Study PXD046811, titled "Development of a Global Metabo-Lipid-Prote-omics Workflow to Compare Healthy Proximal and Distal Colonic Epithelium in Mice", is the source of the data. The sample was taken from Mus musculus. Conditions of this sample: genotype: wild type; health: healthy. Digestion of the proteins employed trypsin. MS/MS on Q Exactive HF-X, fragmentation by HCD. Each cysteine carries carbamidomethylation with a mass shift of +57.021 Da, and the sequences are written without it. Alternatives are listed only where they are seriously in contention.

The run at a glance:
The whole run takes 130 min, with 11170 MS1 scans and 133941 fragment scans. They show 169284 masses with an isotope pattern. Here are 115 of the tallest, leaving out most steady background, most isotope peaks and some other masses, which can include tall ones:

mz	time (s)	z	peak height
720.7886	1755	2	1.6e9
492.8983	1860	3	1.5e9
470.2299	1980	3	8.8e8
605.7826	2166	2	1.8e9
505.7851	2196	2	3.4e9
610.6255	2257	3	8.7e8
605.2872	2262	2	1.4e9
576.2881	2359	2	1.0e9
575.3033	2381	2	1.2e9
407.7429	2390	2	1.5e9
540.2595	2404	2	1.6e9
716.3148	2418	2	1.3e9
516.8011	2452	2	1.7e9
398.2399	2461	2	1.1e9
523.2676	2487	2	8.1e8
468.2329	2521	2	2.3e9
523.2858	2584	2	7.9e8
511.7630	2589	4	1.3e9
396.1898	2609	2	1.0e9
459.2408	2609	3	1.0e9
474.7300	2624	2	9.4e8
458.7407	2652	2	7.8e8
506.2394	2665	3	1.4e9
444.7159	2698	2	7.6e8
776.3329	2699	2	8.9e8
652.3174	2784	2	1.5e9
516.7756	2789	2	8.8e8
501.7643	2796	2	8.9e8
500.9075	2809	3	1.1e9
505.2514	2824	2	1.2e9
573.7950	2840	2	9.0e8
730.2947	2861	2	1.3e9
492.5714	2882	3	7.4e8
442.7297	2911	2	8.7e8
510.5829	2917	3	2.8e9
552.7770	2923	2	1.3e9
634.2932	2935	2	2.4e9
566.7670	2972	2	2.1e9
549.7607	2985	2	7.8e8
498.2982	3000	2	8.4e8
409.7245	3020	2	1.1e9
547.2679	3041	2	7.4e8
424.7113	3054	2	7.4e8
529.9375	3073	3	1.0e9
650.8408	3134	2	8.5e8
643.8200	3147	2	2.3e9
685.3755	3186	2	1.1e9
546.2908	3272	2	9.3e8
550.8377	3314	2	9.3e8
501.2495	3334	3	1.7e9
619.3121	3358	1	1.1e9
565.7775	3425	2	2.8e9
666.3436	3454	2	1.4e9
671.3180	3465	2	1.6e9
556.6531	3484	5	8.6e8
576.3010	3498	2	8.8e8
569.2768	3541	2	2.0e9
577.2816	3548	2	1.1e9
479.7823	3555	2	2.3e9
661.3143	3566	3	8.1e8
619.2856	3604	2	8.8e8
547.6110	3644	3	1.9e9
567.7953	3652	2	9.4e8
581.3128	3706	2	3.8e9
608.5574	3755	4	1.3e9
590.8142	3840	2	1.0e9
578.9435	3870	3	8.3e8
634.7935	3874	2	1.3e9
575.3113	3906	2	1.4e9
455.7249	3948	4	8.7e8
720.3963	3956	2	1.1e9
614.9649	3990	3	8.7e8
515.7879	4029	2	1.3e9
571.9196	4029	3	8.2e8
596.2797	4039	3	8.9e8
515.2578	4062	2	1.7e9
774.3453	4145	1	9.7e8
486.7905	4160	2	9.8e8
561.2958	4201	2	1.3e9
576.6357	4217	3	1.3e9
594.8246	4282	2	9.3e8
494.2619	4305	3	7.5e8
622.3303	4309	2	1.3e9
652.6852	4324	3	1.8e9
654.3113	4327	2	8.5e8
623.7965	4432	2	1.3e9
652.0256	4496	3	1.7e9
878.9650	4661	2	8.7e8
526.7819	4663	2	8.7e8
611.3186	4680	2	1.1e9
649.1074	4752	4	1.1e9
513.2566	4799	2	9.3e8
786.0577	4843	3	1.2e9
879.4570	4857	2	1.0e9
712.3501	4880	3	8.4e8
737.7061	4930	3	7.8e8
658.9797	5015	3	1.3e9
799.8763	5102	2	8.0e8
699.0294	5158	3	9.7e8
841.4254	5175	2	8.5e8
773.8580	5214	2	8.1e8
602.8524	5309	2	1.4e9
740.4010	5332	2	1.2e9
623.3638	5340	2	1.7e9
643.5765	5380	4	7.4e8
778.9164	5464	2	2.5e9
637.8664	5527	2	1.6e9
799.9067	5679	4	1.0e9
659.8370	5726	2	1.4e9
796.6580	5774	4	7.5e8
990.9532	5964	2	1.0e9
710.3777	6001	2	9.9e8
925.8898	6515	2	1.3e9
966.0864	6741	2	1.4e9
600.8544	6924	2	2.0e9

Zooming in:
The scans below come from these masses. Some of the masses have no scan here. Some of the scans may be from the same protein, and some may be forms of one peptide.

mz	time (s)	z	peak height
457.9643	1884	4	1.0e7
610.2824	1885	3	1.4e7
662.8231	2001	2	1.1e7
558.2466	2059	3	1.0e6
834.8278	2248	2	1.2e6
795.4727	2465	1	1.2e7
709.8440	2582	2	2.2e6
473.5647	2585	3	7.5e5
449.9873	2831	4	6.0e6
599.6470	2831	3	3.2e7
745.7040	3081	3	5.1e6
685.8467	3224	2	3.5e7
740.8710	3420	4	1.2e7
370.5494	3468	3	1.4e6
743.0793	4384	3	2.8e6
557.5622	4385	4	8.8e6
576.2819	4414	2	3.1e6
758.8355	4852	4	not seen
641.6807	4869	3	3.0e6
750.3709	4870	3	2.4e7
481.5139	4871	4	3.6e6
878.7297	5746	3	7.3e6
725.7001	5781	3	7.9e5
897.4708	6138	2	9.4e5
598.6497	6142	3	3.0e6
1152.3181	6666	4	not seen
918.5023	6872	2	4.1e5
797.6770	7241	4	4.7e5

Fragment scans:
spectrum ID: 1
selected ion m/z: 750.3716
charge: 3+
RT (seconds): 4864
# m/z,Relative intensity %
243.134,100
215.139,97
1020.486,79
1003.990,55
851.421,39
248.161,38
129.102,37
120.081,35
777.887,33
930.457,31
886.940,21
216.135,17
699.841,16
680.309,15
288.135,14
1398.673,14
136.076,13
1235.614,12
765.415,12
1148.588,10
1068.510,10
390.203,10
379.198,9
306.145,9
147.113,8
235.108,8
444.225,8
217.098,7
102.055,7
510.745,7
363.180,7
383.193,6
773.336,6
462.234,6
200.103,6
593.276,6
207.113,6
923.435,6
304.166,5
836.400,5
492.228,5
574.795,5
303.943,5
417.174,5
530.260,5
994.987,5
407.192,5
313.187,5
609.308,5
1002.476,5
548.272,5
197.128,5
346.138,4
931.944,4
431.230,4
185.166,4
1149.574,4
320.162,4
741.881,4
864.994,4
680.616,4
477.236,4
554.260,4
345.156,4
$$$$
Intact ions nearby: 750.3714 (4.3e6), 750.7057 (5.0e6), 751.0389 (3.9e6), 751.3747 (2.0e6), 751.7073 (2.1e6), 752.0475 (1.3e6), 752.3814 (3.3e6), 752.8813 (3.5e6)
Proposed peptide: LEFSAFGVYSKPSGVSTEDTK
Confidence: high
Other possibilities: n/a
Identified fragments: 147.113 [y1 +K], 248.161 [y2 +T], 492.228 [y4 +ED], 593.276 [y5 +T], 680.309 [y6 +S], 836.400 [y8 +GV], 923.435 [y9 +S], 1020.486 [y10 +P], 510.745 [y10^2], 1148.588 [y11 +K], 574.795 [y11^2], 1235.614 [y12 +S], 1398.673 [y13 +Y], 699.841 [y13^2], 777.887 [y15^2 +GV], 886.940 [y17^2 +AF], 930.457 [y18^2 +S], 1003.990 [y19^2 +F], 1068.510 [y20^2 +E], 243.134 [b2 +LE], 390.203 [b3 +F], 477.236 [b4 +S], 548.272 [b5 +A], 129.102 [y1-18], 288.135 [y5-18^2], 1002.476 [y10-18], 609.308 [y12-18^2], 994.987 [y19-18^2], 530.260 [b5-18], 215.139 [a2], 207.113 [int FS-28], 216.135 [int SK], 217.098 [int FS-18], 235.108 [int FS], 304.166 [int FGV], 306.145 [int FSA], 313.187 [int SKP], 320.162 [int GVY], 379.198 [int YSK], 407.192 [int GVYS], 102.055 [E immonium], 120.081 [F immonium], 136.076 [Y immonium]

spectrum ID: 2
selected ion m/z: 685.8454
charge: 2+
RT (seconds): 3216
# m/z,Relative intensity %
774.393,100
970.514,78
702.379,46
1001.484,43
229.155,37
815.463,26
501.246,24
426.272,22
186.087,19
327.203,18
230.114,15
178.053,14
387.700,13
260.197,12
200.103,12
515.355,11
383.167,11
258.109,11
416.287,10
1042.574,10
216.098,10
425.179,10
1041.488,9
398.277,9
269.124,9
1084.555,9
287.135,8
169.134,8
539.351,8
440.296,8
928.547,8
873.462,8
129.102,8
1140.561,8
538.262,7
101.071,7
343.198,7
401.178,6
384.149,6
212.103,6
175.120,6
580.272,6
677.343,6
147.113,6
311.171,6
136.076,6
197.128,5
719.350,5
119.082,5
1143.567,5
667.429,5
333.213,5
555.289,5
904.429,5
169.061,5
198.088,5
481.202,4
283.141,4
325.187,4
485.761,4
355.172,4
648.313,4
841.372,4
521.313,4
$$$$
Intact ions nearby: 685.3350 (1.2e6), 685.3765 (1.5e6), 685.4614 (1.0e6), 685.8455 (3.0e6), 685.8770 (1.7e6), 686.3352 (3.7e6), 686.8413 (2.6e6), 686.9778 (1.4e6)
Proposed peptide: ANTNPVPCGLTAR
Confidence: high
Other possibilities: n/a
Identified fragments: 175.120 [y1 +R], 677.343 [y6], 774.393 [y7 +P], 387.700 [y7^2], 873.462 [y8 +V], 970.514 [y9 +P], 485.761 [y9^2], 1084.555 [y10 +N], 186.087 [b2 +AN], 287.135 [b3 +T], 401.178 [b4 +N], 169.061 [b2-17], 269.124 [b3-18], 383.167 [b4-18], 384.149 [b4-17], 481.202 [b5-17], 580.272 [b6-17], 311.171 [int NPV], 343.198 [int GLTA]
Likely also present: GAAQNIIPASTGAAK (2+), giving 147.113 [y1], 200.103 [b3], 555.289 [b6], 702.379 [y8], 815.463 [y9], 928.547 [y10]

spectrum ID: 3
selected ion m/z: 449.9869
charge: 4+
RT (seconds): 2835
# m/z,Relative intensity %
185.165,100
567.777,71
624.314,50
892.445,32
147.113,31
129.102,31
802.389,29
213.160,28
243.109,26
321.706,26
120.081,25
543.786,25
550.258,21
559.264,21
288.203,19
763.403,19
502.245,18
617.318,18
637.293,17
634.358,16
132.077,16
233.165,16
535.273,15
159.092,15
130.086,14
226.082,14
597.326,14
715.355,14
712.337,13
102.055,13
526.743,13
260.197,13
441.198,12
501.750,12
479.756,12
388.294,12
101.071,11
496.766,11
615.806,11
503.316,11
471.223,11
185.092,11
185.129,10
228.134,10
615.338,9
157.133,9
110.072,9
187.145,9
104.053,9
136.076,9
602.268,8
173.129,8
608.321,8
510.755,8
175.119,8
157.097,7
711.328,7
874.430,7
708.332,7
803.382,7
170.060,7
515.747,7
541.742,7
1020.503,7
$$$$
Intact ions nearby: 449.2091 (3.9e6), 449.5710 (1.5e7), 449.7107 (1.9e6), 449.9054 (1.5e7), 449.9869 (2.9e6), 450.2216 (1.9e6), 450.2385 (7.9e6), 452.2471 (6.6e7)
Proposed peptide: KGGTVATLQAASDHGDLR
Confidence: fairly high
Other possibilities: n/a
Identified fragments: 175.119 [y1 +R], 288.203 [y2 +L], 712.337 [y6], 471.223 [y9^2 +AAS], 615.338 [b7], 526.743 [y10-17^2], 101.071 [Q immonium], 110.072 [H immonium]
Likely also present: VLNQEEMDKIK (3+), giving 147.113 [y1], 213.160 [b2], 260.197 [y2], 388.294 [y3], 503.316 [y4], 634.358 [y5], 763.403 [y6], 892.445 [y7], 1020.503 [y8]

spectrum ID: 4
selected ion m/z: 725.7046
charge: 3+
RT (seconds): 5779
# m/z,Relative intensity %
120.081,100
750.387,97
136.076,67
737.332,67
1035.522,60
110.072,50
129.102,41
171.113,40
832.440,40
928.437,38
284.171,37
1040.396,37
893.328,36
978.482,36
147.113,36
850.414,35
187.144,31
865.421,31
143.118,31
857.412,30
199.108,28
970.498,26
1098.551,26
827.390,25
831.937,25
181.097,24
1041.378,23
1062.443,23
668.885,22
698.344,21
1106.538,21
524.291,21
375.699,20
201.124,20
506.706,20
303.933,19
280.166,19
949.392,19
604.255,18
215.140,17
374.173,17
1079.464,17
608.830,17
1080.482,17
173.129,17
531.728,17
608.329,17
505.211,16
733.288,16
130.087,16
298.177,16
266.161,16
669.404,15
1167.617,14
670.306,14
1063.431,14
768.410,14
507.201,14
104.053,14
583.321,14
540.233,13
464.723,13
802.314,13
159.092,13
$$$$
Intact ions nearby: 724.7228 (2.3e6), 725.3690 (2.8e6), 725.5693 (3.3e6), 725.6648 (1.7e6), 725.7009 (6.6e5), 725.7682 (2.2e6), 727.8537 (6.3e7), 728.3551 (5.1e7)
Proposed peptide: LSDQHYLLVGAGAIGCEMLK
Confidence: fairly high
Other possibilities: n/a
Identified fragments: 147.113 [y1 +K], 737.332 [y6], 850.414 [y7 +I], 978.482 [y9 +GA], 1106.538 [y11 +GA], 201.124 [b2 +LS], 857.412 [b7], 970.498 [b8 +L], 129.102 [y1-18], 130.087 [y1-17], 173.129 [a2], 374.173 [int EML], 104.053 [M immonium], 110.072 [H immonium], 136.076 [Y immonium]
Likely also present: QDSKLDYDNIPTVVFSHPPIGTVGLTEDEAVHK (5+), giving 284.171 [y2], 583.321 [y5], 698.344 [y6], 827.390 [y7], 928.437 [y8], 1079.464 [b9]

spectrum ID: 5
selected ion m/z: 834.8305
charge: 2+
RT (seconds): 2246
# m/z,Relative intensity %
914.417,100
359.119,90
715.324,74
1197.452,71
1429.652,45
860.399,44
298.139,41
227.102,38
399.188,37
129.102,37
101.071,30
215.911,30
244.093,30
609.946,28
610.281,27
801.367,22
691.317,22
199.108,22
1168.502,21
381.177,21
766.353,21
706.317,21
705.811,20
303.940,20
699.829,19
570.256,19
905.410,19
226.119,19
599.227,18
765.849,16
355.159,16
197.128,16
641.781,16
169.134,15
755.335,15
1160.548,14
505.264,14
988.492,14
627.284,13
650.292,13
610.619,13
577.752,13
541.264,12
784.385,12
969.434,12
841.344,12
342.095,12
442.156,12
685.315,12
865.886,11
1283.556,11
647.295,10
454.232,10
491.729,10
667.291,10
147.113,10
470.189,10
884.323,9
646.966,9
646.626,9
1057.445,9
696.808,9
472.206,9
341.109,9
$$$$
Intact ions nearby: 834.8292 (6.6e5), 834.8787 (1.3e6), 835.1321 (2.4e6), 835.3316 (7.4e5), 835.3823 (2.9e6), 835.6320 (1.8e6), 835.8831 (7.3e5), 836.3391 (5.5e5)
Proposed peptide: DQDLPSEGCSSDACK
Confidence: fairly high
Other possibilities: n/a
Identified fragments: 147.113 [y1 +K], 884.323 [y8], 1197.452 [y11 +PSE], 599.227 [y11^2], 244.093 [b2 +DQ], 359.119 [b3 +D], 472.206 [b4 +L], 129.102 [y1-18], 341.109 [b3-18], 342.095 [b3-17], 101.071 [Q immonium]

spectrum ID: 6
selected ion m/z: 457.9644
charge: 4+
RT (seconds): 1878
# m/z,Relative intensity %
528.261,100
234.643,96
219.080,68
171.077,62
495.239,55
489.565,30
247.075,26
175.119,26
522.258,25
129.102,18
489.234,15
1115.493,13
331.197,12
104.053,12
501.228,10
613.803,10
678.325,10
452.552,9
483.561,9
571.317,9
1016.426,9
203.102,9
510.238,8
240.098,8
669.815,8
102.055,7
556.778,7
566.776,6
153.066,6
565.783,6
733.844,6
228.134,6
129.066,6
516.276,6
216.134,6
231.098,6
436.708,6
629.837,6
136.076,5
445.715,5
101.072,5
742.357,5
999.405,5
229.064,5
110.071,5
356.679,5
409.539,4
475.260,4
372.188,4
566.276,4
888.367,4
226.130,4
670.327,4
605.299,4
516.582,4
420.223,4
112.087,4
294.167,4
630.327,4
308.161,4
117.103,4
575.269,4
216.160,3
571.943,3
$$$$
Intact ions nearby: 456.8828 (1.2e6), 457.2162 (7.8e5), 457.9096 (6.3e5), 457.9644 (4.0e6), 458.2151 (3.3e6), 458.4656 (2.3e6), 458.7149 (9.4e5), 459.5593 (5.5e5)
Proposed peptide: DMVQETQREEDHRR
Confidence: high
Other possibilities: n/a
Identified fragments: 175.119 [y1 +R], 234.643 [y3^2 +HR], 356.679 [y5^2 +ED], 613.803 [y9^2], 409.539 [y9^3], 678.325 [y10^2 +E], 452.552 [y10^3], 742.357 [y11^2 +Q], 495.239 [y11^3], 528.261 [y12^3 +V], 571.943 [y13^3 +M], 247.075 [b2 +DM], 226.130 [y3-17^2], 566.276 [y4-17], 669.815 [y10-17^2], 733.844 [y11-17^2], 229.064 [b2-18], 219.080 [a2], 203.102 [int ET-28], 228.134 [int VQ], 231.098 [int ET], 294.167 [int HR], 101.072 [Q immonium], 102.055 [E immonium], 104.053 [M immonium], 110.071 [H immonium], 112.087 [R-17 immonium]

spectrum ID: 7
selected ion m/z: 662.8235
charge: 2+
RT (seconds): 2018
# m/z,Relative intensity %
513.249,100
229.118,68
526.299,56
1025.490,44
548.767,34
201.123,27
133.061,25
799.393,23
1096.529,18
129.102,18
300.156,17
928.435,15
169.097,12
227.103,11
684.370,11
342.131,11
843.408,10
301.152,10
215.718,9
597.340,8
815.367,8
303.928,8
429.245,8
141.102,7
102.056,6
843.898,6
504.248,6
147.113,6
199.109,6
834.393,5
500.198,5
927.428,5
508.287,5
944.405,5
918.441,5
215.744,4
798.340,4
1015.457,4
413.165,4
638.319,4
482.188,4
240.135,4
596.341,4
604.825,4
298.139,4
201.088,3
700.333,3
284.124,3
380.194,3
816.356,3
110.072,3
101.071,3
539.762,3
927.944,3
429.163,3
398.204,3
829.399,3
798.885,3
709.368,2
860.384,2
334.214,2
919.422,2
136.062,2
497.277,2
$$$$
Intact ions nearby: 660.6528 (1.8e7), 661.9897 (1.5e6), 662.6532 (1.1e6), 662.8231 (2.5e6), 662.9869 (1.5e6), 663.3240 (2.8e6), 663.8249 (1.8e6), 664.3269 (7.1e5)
Proposed peptide: VEAPEDSAPPGQK
Confidence: high
Other possibilities: n/a
Identified fragments: 147.113 [y1 +K], 429.245 [y4 +PGQ], 526.299 [y5 +P], 597.340 [y6 +A], 684.370 [y7 +S], 799.393 [y8 +D], 928.435 [y9 +E], 1025.490 [y10 +P], 513.249 [y10^2], 1096.529 [y11 +A], 548.767 [y11^2], 229.118 [b2 +VE], 300.156 [b3 +A], 129.102 [y1-18], 504.248 [y10-18^2], 539.762 [y11-18^2], 201.123 [a2], 141.102 [int AP-28], 169.097 [int AP], 199.109 [int PE-28], 201.088 [int EA], 227.103 [int PE], 298.139 [int EAP], 342.131 [int PED], 380.194 [int PPGQ], 413.165 [int APED], 429.163 [int PEDS], 500.198 [int PEDSA], 101.071 [Q immonium], 102.056 [E immonium]

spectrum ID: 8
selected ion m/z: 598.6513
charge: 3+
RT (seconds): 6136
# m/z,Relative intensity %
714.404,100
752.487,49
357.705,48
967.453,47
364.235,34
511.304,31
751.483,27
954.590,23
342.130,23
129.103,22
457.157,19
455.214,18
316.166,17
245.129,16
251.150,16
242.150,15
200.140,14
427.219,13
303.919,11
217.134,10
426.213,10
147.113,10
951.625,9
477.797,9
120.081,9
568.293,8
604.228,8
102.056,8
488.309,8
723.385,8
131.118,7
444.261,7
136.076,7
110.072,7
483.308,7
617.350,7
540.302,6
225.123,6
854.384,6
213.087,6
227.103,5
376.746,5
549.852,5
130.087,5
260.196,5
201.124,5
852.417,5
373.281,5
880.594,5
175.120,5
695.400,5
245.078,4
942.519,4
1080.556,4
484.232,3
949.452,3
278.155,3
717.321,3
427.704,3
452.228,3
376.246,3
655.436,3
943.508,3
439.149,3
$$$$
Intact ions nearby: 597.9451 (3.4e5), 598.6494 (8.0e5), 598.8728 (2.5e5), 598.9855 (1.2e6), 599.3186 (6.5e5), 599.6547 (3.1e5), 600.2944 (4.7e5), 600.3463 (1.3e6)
Proposed peptide: LHLFPDEDIPEDILK
Confidence: high
Other possibilities: n/a
Identified fragments: 147.113 [y1 +K], 260.196 [y2 +L], 373.281 [y3 +I], 488.309 [y4 +D], 617.350 [y5 +E], 714.404 [y6 +P], 357.705 [y6^2], 942.519 [y8 +DI], 251.150 [b2 +LH], 364.235 [b3 +L], 511.304 [b4 +F], 723.385 [b6 +PD], 852.417 [b7 +E], 967.453 [b8 +D], 484.232 [b8^2], 129.103 [y1-18], 130.087 [y1-17], 483.308 [a4], 213.087 [int PD], 217.134 [int FP-28], 227.103 [int PE], 245.078 [int DE], 245.129 [int FP], 342.130 [int PDE], 455.214 [int EDIP], 457.157 [int PDED], 102.056 [E immonium], 110.072 [H immonium], 120.081 [F immonium]

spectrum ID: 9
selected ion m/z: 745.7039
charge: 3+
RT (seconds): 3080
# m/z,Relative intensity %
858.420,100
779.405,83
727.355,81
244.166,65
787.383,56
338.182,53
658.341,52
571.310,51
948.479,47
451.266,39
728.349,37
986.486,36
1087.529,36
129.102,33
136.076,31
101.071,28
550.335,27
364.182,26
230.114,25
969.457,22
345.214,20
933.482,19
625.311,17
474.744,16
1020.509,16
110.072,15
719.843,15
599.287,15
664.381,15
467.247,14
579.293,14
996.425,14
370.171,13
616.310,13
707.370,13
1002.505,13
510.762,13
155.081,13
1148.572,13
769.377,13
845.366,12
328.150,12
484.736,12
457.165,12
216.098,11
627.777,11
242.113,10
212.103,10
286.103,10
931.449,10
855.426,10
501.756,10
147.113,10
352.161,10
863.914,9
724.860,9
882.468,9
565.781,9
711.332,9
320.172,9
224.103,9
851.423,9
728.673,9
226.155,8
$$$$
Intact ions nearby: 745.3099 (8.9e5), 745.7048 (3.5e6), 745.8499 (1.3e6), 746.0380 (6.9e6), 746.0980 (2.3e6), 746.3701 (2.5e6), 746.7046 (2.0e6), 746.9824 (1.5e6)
Proposed peptide: SIHIVNDPGSQTQAESPETPK
Confidence: high
Other possibilities: n/a
Identified fragments: 147.113 [y1 +K], 244.166 [y2 +P], 345.214 [y3 +T], 571.310 [y5 +PE], 658.341 [y6 +S], 787.383 [y7 +E], 858.420 [y8 +A], 986.486 [y9 +Q], 1087.529 [y10 +T], 338.182 [b3 +SIH], 451.266 [b4 +I], 550.335 [b5 +V], 664.381 [b6 +N], 779.405 [b7 +D], 933.482 [b9 +PG], 467.247 [b9^2], 1020.509 [b10 +S], 510.762 [b10^2], 1148.572 [b11 +Q], 625.311 [b12^2 +T], 724.860 [b14^2 +QA], 129.102 [y1-18], 226.155 [y2-18], 769.377 [y7-18], 969.457 [y9-17], 484.736 [y9-18^2], 599.287 [y11-18^2], 719.843 [y14-18^2], 320.172 [b3-18], 1002.505 [b10-18], 501.756 [b10-18^2], 565.781 [b11-18^2], 616.310 [b12-18^2], 155.081 [int PG], 212.103 [int QT-18], 216.098 [int SQ], 224.103 [int PGS-18], 230.114 [int QT], 242.113 [int PGS], 328.150 [int PET], 370.171 [int PGSQ], 101.071 [Q immonium], 110.072 [H immonium]

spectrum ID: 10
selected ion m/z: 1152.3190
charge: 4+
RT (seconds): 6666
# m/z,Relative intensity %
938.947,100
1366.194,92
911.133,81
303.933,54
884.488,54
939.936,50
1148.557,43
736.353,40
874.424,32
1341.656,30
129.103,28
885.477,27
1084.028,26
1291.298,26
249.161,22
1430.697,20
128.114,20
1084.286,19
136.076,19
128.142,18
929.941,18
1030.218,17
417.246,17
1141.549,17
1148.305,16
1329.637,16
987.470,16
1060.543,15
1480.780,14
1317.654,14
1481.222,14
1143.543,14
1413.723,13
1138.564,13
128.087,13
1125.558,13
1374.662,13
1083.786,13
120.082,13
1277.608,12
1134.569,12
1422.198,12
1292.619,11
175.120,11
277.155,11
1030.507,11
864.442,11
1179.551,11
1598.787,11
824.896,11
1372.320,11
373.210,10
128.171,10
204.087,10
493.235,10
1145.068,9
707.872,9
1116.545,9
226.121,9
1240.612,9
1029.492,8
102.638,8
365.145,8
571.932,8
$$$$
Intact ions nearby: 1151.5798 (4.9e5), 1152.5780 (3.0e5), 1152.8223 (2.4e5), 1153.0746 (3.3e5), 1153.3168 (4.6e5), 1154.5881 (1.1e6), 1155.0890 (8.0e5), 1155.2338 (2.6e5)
Proposed peptide: no confident match

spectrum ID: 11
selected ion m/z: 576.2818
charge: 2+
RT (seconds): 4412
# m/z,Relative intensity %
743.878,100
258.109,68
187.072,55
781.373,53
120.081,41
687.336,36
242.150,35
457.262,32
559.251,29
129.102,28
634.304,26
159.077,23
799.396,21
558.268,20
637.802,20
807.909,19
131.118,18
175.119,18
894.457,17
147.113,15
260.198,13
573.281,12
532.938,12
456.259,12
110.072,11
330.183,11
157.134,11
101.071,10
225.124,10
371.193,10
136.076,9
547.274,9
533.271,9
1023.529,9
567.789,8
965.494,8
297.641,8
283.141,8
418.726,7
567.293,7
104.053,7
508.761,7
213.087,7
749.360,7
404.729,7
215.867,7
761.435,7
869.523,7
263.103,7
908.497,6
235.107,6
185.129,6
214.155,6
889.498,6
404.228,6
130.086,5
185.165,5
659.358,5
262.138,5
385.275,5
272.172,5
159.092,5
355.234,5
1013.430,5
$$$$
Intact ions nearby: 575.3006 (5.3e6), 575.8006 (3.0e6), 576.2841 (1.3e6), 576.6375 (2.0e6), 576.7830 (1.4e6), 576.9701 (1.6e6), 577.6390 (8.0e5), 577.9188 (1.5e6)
Proposed peptide: DAALFSGDDLK
Confidence: high
Other possibilities: n/a
Identified fragments: 147.113 [y1 +K], 260.198 [y2 +L], 547.274 [y5 +GDD], 634.304 [y6 +S], 781.373 [y7 +F], 894.457 [y8 +L], 965.494 [y9 +A], 187.072 [b2 +DA], 258.109 [b3 +A], 371.193 [b4 +L], 129.102 [y1-18], 130.086 [y1-17], 159.077 [a2], 120.081 [F immonium]

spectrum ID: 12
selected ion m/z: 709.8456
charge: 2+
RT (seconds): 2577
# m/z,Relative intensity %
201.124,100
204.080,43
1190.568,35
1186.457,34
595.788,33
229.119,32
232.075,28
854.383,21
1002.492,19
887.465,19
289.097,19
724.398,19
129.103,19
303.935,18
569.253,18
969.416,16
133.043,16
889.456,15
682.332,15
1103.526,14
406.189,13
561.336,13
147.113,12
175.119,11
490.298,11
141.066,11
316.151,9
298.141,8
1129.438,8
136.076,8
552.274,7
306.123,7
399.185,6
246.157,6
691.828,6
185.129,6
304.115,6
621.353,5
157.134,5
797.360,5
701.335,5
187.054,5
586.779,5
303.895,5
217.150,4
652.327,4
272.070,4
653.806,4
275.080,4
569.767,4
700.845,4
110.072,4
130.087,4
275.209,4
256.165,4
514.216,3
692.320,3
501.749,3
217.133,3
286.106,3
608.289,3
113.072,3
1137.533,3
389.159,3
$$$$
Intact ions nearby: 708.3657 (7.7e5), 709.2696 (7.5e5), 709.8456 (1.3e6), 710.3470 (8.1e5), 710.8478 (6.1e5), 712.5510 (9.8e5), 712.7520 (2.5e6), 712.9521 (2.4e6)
Proposed peptide: DISTN(deam)YYASQKK
Confidence: high
Other possibilities: n/a
Identified fragments: 147.113 [y1 +K], 275.209 [y2 +K], 490.298 [y4 +SQ], 561.336 [y5 +A], 724.398 [y6 +Y], 887.465 [y7 +Y], 1002.492 [y8 +N(deam)], 501.749 [y8^2], 1103.526 [y9 +T], 552.274 [y9^2], 1190.568 [y10 +S], 595.788 [y10^2], 652.327 [y11^2 +I], 229.119 [b2 +DI], 316.151 [b3 +S], 129.103 [y1-18], 130.087 [y1-17], 586.779 [y10-18^2], 298.141 [b3-18], 399.185 [b4-18], 514.216 [b5-18], 201.124 [a2], 700.845 [precursor-18^2], 701.335 [precursor-17^2], 286.106 [int STN(deam)-18], 304.115 [int STN(deam)], 136.076 [Y immonium]

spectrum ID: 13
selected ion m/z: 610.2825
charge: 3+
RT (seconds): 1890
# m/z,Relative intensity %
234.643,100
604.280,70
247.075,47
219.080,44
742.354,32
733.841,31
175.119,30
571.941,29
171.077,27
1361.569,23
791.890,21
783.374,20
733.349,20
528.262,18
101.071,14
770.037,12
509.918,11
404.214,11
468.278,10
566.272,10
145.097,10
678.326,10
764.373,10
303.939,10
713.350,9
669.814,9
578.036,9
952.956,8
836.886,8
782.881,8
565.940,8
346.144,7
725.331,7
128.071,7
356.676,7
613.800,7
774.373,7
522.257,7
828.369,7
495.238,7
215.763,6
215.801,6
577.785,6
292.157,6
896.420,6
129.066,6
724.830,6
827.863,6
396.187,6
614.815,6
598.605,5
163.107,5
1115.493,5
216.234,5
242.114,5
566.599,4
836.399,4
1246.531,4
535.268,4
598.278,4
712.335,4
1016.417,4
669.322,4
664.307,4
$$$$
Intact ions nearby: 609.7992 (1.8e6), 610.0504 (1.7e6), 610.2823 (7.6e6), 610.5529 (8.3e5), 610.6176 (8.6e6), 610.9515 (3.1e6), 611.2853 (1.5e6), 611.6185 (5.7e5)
The same neutral mass as scan 6, in a different charge state and at about the same time. The peaks in common include scan 6's y3^2, y5^2, y9^2, y10^2, y11^2, y11^3, y12^3 and y13^3.
Proposed peptide: DMVQETQREEDHRR
Confidence: high
Other possibilities: n/a
Identified fragments: 175.119 [y1 +R], 468.278 [y3 +HR], 234.643 [y3^2], 292.157 [y4^2 +D], 356.676 [y5^2 +E], 613.800 [y9^2], 678.326 [y10^2 +E], 742.354 [y11^2 +Q], 495.238 [y11^3], 791.890 [y12^2 +V], 528.262 [y12^3], 571.941 [y13^3 +M], 247.075 [b2 +DM], 346.144 [b3 +V], 1246.531 [b10], 1361.569 [b11 +D], 827.863 [b13^2 +HR], 566.272 [y4-17], 669.322 [y10-18^2], 669.814 [y10-17^2], 733.349 [y11-18^2], 733.841 [y11-17^2], 782.881 [y12-18^2], 783.374 [y12-17^2], 219.080 [a2], 604.280 [precursor-18^3], 101.071 [Q immonium], 828.369 [b13^2+i]

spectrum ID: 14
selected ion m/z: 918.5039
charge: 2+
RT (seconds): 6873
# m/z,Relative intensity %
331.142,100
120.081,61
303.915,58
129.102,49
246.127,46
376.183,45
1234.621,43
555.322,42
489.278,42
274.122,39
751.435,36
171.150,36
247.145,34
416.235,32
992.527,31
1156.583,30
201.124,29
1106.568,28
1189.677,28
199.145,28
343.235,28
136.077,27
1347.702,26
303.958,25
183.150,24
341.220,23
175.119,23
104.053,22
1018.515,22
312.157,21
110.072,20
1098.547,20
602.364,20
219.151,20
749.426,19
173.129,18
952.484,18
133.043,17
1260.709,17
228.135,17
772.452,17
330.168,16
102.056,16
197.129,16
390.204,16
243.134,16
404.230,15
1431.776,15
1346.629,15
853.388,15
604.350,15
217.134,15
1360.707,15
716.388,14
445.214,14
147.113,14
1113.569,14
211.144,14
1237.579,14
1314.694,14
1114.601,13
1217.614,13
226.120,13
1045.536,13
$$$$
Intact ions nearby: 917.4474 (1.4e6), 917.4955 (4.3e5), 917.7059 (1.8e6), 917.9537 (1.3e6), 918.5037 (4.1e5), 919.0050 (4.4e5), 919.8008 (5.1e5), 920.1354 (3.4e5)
Proposed peptide: VFELIQNGWFLSQVR
Confidence: fairly high
Other possibilities: n/a
Identified fragments: 175.119 [y1 +R], 749.426 [y6], 992.527 [y8 +GW], 1106.568 [y9 +N], 247.145 [b2 +VF], 376.183 [b3 +E], 489.278 [b4 +L], 602.364 [b5 +I], 1234.621 [b10], 1347.702 [b11 +L], 1217.614 [b10-17], 219.151 [a2], 102.056 [E immonium], 120.081 [F immonium]
Likely also present: CLGIPNTAHFANVTQIEDAVSLWAK (3+), giving 147.113 [y1], 274.122 [b2], 331.142 [b3], 404.230 [y3], 1018.515 [y9], 1360.707 [y12]

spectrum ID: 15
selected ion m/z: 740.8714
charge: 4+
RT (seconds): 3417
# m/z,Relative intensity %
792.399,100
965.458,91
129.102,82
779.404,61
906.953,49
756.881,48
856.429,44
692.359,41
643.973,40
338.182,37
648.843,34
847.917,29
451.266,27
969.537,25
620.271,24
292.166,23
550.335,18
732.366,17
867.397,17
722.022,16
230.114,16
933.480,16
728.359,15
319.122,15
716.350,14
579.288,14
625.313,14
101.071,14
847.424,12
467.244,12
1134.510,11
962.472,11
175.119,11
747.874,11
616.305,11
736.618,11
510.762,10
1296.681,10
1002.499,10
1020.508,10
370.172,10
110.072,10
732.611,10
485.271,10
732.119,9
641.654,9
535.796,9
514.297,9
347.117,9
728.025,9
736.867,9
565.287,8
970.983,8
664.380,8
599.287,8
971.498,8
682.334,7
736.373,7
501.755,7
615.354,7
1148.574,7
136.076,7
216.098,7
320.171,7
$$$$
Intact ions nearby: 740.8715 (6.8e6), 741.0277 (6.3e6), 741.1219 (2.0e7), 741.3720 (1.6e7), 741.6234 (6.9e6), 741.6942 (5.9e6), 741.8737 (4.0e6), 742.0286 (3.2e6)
Compared with scan 9, the neutral mass is about 725.37 Da heavier. Recurring here: scan 9's b6, b7, b9, b9^2, b10, b10^2, b11 and b12^2. Moved by the same mass: scan 9's y2 to 969.537 (y8 here), y5 to 1296.681 (y11 here).
Proposed peptide: SIHIVNDPGSQTQAESPETPKETPIER
Confidence: high
Other possibilities: n/a
Identified fragments: 175.119 [y1 +R], 514.297 [y4 +PIE], 969.537 [y8], 485.271 [y8^2], 535.796 [y9^2 +T], 1296.681 [y11 +PE], 648.843 [y11^2], 692.359 [y12^2 +S], 756.881 [y13^2 +E], 792.399 [y14^2 +A], 856.429 [y15^2 +Q], 906.953 [y16^2 +T], 970.983 [y17^2 +Q], 728.025 [y20^3 +PGS], 338.182 [b3 +SIH], 451.266 [b4 +I], 550.335 [b5 +V], 664.380 [b6 +N], 779.404 [b7 +D], 933.480 [b9 +PG], 467.244 [b9^2], 1020.508 [b10 +S], 510.762 [b10^2], 1148.574 [b11 +Q], 625.313 [b12^2 +T], 747.874 [y13-18^2], 847.424 [y15-18^2], 847.917 [y15-17^2], 962.472 [y17-17^2], 320.171 [b3-18], 1002.499 [b10-18], 501.755 [b10-18^2], 616.305 [b12-18^2], 716.350 [b14-17^2], 736.373 [precursor-18^4], 736.618 [precursor-17^4], 216.098 [int SQ], 230.114 [int QT], 370.172 [int PGSQ], 101.071 [Q immonium], 110.072 [H immonium], 728.359 [y20^3+i], 736.867 [precursor-17^4+i]

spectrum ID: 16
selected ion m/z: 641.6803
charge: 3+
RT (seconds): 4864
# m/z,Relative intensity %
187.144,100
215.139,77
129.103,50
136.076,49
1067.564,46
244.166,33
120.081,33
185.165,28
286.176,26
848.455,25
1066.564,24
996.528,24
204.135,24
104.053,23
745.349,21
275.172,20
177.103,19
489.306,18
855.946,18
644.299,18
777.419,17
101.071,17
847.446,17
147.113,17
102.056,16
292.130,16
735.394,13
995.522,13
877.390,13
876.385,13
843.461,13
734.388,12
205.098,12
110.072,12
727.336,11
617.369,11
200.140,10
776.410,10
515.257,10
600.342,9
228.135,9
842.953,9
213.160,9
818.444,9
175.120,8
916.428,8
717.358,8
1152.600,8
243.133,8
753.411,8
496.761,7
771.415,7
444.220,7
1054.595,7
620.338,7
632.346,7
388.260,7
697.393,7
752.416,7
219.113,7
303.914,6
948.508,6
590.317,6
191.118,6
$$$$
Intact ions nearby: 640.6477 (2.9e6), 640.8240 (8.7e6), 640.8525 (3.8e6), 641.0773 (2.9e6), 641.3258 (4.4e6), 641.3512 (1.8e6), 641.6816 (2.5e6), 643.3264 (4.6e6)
Proposed peptide: VIDKDGIHNLENIAFPK
Confidence: fairly high
Other possibilities: n/a
Identified fragments: 147.113 [y1 +K], 244.166 [y2 +P], 818.444 [y7], 734.388 [y13^2], 855.946 [y15^2 +DK], 213.160 [b2 +VI], 496.761 [b9^2], 129.103 [y1-18], 185.165 [a2], 102.056 [E immonium], 110.072 [H immonium], 120.081 [F immonium]
Likely also present: SRAEAETMYQIKYEELQTLAGK (4+), giving 204.135 [y2], 275.172 [y3], 444.220 [b4], 489.306 [y5], 515.257 [b5], 644.299 [b6], 745.349 [b7], 876.385 [b8]

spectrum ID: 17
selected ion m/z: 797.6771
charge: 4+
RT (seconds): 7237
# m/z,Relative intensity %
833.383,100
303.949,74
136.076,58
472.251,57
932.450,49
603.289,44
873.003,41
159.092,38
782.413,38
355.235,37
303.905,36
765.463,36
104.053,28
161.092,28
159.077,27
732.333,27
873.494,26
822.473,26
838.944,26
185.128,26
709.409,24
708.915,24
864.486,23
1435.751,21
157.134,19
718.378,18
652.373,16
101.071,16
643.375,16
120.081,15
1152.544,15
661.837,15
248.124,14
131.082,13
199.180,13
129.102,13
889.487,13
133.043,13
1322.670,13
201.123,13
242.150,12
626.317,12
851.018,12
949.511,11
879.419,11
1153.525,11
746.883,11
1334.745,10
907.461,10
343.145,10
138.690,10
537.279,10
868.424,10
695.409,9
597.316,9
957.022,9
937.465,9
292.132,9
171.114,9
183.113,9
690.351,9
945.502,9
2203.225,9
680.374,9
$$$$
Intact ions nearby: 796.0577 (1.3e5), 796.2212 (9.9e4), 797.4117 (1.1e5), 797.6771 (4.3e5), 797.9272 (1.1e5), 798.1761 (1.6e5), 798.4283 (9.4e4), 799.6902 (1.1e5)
Proposed peptide: LLQLPDKHSVTALLNTWAQSIHQACLSAA at M+1
Confidence: fairly high
Other possibilities: n/a
Identified fragments: 161.092 [y2 +AA], 248.124 [y3 +S], 355.235 [b3 +LLQ], 652.373 [b12^2], 708.915 [b13^2 +L], 765.463 [b14^2 +L], 822.473 [b15^2 +N], 873.003 [b16^2 +T], 889.487 [b24^3], 643.375 [b12-18^2], 864.486 [b16-17^2], 199.180 [a2], 101.071 [Q immonium], 133.043 [C(cam) immonium], 159.092 [W immonium]

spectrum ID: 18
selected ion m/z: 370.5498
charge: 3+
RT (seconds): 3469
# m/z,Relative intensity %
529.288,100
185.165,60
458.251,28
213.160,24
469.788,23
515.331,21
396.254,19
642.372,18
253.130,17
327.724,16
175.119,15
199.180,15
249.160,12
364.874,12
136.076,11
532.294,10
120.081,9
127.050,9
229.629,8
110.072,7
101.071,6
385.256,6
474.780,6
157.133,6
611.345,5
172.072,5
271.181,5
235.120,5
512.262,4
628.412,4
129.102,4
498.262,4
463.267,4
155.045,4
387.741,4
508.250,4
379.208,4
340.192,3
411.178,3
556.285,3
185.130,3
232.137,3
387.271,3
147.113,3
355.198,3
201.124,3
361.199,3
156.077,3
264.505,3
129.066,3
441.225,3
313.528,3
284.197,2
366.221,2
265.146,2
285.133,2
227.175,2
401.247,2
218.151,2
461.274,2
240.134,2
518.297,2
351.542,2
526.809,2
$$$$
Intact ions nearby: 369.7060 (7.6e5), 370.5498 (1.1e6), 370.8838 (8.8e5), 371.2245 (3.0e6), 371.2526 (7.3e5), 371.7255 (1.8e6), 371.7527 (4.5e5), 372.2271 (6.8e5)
Proposed peptide: GNFHLRPLR
Confidence: high
Other possibilities: n/a
Identified fragments: 175.119 [y1 +R], 385.256 [y3 +PL], 271.181 [y4^2 +R], 327.724 [y5^2 +L], 396.254 [y6^2 +H], 264.505 [y6^3], 469.788 [y7^2 +F], 313.528 [y7^3], 526.809 [y8^2 +N], 351.542 [y8^3], 172.072 [b2 +GN], 387.741 [y6-17^2], 461.274 [y7-17^2], 518.297 [y8-17^2], 155.045 [b2-17], 364.874 [precursor-17^3], 512.262 [int NFHL], 110.072 [H immonium], 120.081 [F immonium]

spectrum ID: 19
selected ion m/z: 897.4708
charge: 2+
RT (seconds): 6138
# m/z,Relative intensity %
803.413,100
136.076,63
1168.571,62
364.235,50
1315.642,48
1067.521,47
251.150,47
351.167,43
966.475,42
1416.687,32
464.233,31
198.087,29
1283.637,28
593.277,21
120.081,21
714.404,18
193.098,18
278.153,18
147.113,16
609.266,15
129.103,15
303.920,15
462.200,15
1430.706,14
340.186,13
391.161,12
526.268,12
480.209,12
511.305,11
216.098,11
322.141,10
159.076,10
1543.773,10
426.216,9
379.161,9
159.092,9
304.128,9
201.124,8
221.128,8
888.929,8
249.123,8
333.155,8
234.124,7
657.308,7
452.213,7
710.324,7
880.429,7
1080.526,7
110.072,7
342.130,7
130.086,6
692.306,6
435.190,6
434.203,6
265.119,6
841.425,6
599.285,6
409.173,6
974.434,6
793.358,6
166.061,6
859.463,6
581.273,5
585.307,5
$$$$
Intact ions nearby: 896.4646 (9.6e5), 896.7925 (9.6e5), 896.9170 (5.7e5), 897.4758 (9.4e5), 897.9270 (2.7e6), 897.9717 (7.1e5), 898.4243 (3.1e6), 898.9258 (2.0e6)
The same neutral mass as scan 8, at another charge and at about the same time. Recurring here: scan 8's b2, b3, b4, y1 and y6.
Proposed peptide: LHLFPDEDIPEDILK
Confidence: fairly high
Other possibilities: n/a
Identified fragments: 147.113 [y1 +K], 714.404 [y6], 1283.637 [y11], 1430.706 [y12 +F], 251.150 [b2 +LH], 364.235 [b3 +L], 511.305 [b4 +F], 129.103 [y1-18], 130.086 [y1-17], 1168.571 [y10-18], 340.186 [int IPE], 342.130 [int PDE], 110.072 [H immonium], 120.081 [F immonium]
Likely also present: ASGYTFTTYPIEWMK (2+), giving 159.076 [b2], 216.098 [b3], 278.153 [y2], 379.161 [b4], 464.233 [y3], 480.209 [b5], 593.277 [y4], 803.413 [y6], 966.475 [y7], 1067.521 [y8], 1315.642 [y10], 1416.687 [y11]

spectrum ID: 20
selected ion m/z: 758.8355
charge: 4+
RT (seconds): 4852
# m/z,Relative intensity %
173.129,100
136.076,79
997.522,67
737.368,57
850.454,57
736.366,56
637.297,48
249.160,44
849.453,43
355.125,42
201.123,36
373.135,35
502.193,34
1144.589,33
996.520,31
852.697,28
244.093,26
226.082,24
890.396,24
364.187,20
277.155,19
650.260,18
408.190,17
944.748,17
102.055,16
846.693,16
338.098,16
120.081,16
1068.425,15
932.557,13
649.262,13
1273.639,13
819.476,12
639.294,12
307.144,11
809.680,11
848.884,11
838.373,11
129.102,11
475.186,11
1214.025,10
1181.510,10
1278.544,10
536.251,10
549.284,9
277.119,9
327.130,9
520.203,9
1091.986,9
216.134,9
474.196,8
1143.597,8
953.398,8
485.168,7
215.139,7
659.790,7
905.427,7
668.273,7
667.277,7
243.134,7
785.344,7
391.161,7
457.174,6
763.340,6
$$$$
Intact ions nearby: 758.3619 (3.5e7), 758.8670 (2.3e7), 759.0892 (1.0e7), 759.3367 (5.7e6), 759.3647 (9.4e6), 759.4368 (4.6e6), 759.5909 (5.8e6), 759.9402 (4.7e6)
Proposed peptide: SLYLEDEDEEIKSYHLDDSSDTLCR
Confidence: high
Other possibilities: n/a
Identified fragments: 549.284 [y4], 838.373 [y7 +SSD], 953.398 [y8 +D], 1068.425 [y9 +D], 1181.510 [y10 +L], 659.790 [y11^2 +H], 848.884 [y14^2 +KSY], 905.427 [y15^2 +I], 1091.986 [y18^2 +DEE], 1214.025 [y20^2 +DE], 809.680 [y20^3], 1278.544 [y21^2 +E], 852.697 [y21^3], 890.396 [y22^3 +L], 944.748 [y23^3 +Y], 201.123 [b2 +SL], 364.187 [b3 +Y], 173.129 [a2], 102.055 [E immonium], 136.076 [Y immonium]
Likely also present: ENEFFIVTQTCK (2+), giving 244.093 [b2], 307.144 [y2], 373.135 [b3], 408.190 [y3], 520.203 [b4], 536.251 [y4], 637.297 [y5], 667.277 [b5], 736.366 [y6], 849.453 [y7], 996.520 [y8]

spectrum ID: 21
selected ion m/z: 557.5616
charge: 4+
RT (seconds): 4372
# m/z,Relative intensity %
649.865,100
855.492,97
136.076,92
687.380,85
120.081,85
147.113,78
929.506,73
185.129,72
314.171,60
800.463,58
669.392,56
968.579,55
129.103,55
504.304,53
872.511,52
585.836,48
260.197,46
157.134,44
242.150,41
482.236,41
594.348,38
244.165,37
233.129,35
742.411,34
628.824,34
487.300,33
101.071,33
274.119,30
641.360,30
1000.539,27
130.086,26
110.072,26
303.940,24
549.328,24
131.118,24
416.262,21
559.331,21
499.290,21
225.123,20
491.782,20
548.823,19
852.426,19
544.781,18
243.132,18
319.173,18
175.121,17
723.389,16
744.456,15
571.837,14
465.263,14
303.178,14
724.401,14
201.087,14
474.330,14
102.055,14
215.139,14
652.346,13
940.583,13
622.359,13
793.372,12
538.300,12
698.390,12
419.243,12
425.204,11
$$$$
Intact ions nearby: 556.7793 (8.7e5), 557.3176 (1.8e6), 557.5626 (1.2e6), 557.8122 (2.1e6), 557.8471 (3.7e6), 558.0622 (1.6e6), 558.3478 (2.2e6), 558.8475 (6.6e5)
Proposed peptide: KVNRIPLDAYQPYLGPGTPK
Confidence: fairly high
Other possibilities: n/a
Identified fragments: 147.113 [y1 +K], 244.165 [y2 +P], 499.290 [y5 +PGT], 669.392 [y7 +LG], 929.506 [y9 +PY], 465.263 [y9^2], 1000.539 [y18^2], 504.304 [b9^2], 585.836 [b10^2 +Y], 649.865 [b11^2 +Q], 698.390 [b12^2 +P], 129.103 [y1-18], 130.086 [y1-17], 538.300 [y6-18], 641.360 [b11-17^2], 101.071 [Q immonium], 136.076 [Y immonium]
Likely also present: LAELEAALQR (2+), giving 175.121 [y1], 185.129 [b2], 303.178 [y2], 314.171 [b3], 416.262 [y3], 487.300 [y4], 687.380 [y6], 800.463 [y7]

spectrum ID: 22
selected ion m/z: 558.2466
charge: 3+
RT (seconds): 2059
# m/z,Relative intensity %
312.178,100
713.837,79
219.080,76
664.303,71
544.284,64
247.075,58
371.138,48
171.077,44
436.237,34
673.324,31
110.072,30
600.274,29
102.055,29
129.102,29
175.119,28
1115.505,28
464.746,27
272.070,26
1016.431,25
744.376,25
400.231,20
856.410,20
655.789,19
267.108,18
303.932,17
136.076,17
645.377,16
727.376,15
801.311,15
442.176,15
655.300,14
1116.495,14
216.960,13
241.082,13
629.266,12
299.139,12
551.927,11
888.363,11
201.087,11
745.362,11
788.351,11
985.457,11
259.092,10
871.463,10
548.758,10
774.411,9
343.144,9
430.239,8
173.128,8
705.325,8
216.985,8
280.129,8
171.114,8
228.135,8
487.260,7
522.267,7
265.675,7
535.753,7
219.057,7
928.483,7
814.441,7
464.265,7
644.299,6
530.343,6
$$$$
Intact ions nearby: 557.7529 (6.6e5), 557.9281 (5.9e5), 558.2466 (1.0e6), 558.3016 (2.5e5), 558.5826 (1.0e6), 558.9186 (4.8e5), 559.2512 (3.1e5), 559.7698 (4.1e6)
Against scan 13, this peptide measures about 156.11 Da lighter. The peaks in common include scan 13's b2 and y1. Moved by the same mass, divided by the ion's charge: scan 13's y3 to 312.178 (y2 here), y9^2 to 535.753 (y8^2 here), y10^2 to 600.274 (y9^2 here), y11^2 to 664.303 (y10^2 here), y12^2 to 713.837 (y11^2 here).
Proposed peptide: DMVQETQREEDHR
Confidence: fairly high
Other possibilities: n/a
Identified fragments: 175.119 [y1 +R], 312.178 [y2 +H], 535.753 [y8^2], 600.274 [y9^2 +E], 664.303 [y10^2 +Q], 713.837 [y11^2 +V], 247.075 [b2 +DM], 655.300 [y10-18^2], 655.789 [y10-17^2], 705.325 [y11-17^2], 219.080 [a2], 102.055 [E immonium], 110.072 [H immonium]

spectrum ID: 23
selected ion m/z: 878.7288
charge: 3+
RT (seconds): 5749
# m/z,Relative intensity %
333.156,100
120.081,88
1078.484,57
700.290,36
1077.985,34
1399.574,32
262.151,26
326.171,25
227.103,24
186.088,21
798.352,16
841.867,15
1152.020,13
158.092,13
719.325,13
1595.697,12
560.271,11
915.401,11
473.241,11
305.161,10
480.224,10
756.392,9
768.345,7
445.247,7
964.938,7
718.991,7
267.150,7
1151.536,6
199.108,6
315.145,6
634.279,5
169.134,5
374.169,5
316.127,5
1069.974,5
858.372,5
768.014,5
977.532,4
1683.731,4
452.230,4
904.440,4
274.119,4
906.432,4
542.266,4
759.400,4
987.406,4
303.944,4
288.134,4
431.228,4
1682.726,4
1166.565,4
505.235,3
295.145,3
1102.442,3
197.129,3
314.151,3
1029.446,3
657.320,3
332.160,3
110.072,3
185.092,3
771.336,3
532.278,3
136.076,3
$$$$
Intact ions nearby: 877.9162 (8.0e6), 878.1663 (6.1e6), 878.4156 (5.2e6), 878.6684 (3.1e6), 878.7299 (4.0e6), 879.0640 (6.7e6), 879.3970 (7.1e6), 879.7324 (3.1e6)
Proposed peptide: NAFFPEVFSPVPAEDESHEQDSR
Confidence: high
Other possibilities: n/a
Identified fragments: 262.151 [y2 +SR], 505.235 [y4 +QD], 634.279 [y5 +E], 771.336 [y6 +H], 858.372 [y7 +S], 987.406 [y8 +E], 1102.442 [y9 +D], 1399.574 [y12 +PAE], 700.290 [y12^2], 1595.697 [y14 +PV], 798.352 [y14^2], 1682.726 [y15 +S], 841.867 [y15^2], 915.401 [y16^2 +F], 964.938 [y17^2 +V], 1077.985 [y19^2 +PE], 768.014 [y20^3 +F], 186.088 [b2 +NA], 333.156 [b3 +F], 480.224 [b4 +F], 315.145 [b3-18], 316.127 [b3-17], 158.092 [a2], 305.161 [a3], 452.230 [a4], 169.134 [int PV-28], 185.092 [int SP], 197.129 [int PV], 199.108 [int PE-28], 227.103 [int PE], 267.150 [int FF-28], 295.145 [int FF], 314.151 [int FSP-18], 326.171 [int PEV], 332.160 [int FSP], 374.169 [int FPE], 431.228 [int VFSP], 473.241 [int FPEV], 560.271 [int PEVFS], 657.320 [int PEVFSP], 110.072 [H immonium], 120.081 [F immonium], 768.345 [y20^3+i], 1078.484 [y19^2+i], 1683.731 [y15+i]

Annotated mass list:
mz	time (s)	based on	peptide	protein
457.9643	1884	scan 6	DMVQETQREEDHRR	Misp
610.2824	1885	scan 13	DMVQETQREEDHRR	Misp
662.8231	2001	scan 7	VEAPEDSAPPGQK	Misp
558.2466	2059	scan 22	DMVQETQREEDHR	Misp
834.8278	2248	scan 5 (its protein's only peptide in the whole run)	DQDLPSEGCSSDACK	Dcaf5 (rests on one peptide)
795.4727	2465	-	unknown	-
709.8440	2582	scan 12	DISTN(deam)YYASQKK	Hsp90b1
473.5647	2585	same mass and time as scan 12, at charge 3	DISTN(deam)YYASQKK	Hsp90b1
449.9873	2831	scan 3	KGGTVATLQAASDHGDLR	Misp
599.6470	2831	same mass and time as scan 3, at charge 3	KGGTVATLQAASDHGDLR	Misp
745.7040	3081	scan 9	SIHIVNDPGSQTQAESPETPK	Misp
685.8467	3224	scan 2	ANTNPVPCGLTAR	Misp
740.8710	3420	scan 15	SIHIVNDPGSQTQAESPETPKETPIER	Misp
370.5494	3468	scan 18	GNFHLRPLR	Misp
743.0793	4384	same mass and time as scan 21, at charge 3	KVNRIPLDAYQPYLGPGTPK	Misp
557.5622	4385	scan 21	KVNRIPLDAYQPYLGPGTPK	Misp
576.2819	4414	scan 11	DAALFSGDDLK	Klf5
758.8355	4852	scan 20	SLYLEDEDEEIKSYHLDDSSDTLCR	Misp
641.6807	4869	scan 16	VIDKDGIHNLENIAFPK	Psmb2
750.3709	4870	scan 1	LEFSAFGVYSKPSGVSTEDTK	Misp
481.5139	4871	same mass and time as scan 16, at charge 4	VIDKDGIHNLENIAFPK	Psmb2
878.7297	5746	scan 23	NAFFPEVFSPVPAEDESHEQDSR	Misp
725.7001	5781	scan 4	LSDQHYLLVGAGAIGCEMLK	Uba7
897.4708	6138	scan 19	LHLFPDEDIPEDILK	Mrpl13
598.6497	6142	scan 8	LHLFPDEDIPEDILK	Mrpl13
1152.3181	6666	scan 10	unknown	-
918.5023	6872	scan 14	VFELIQNGWFLSQVR	A1bg
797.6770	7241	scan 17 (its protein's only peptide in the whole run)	LLQLPDKHSVTALLNTWAQSIHQACLSAA at M+1	Med15 (rests on one peptide)

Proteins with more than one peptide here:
- Scans 1, 2, 3, 6, 7, 9, 13, 15, 18, 20, 21, 22 and 23: 12 peptides of Mitotic interactor and substrate of PLK1 (Misp, Q9D279). These scans cover residues 80-104, 124-141, 176-188, 238-264, 324-337, 384-424, 468-476, 533-555 and 588-600 of its 648 residues.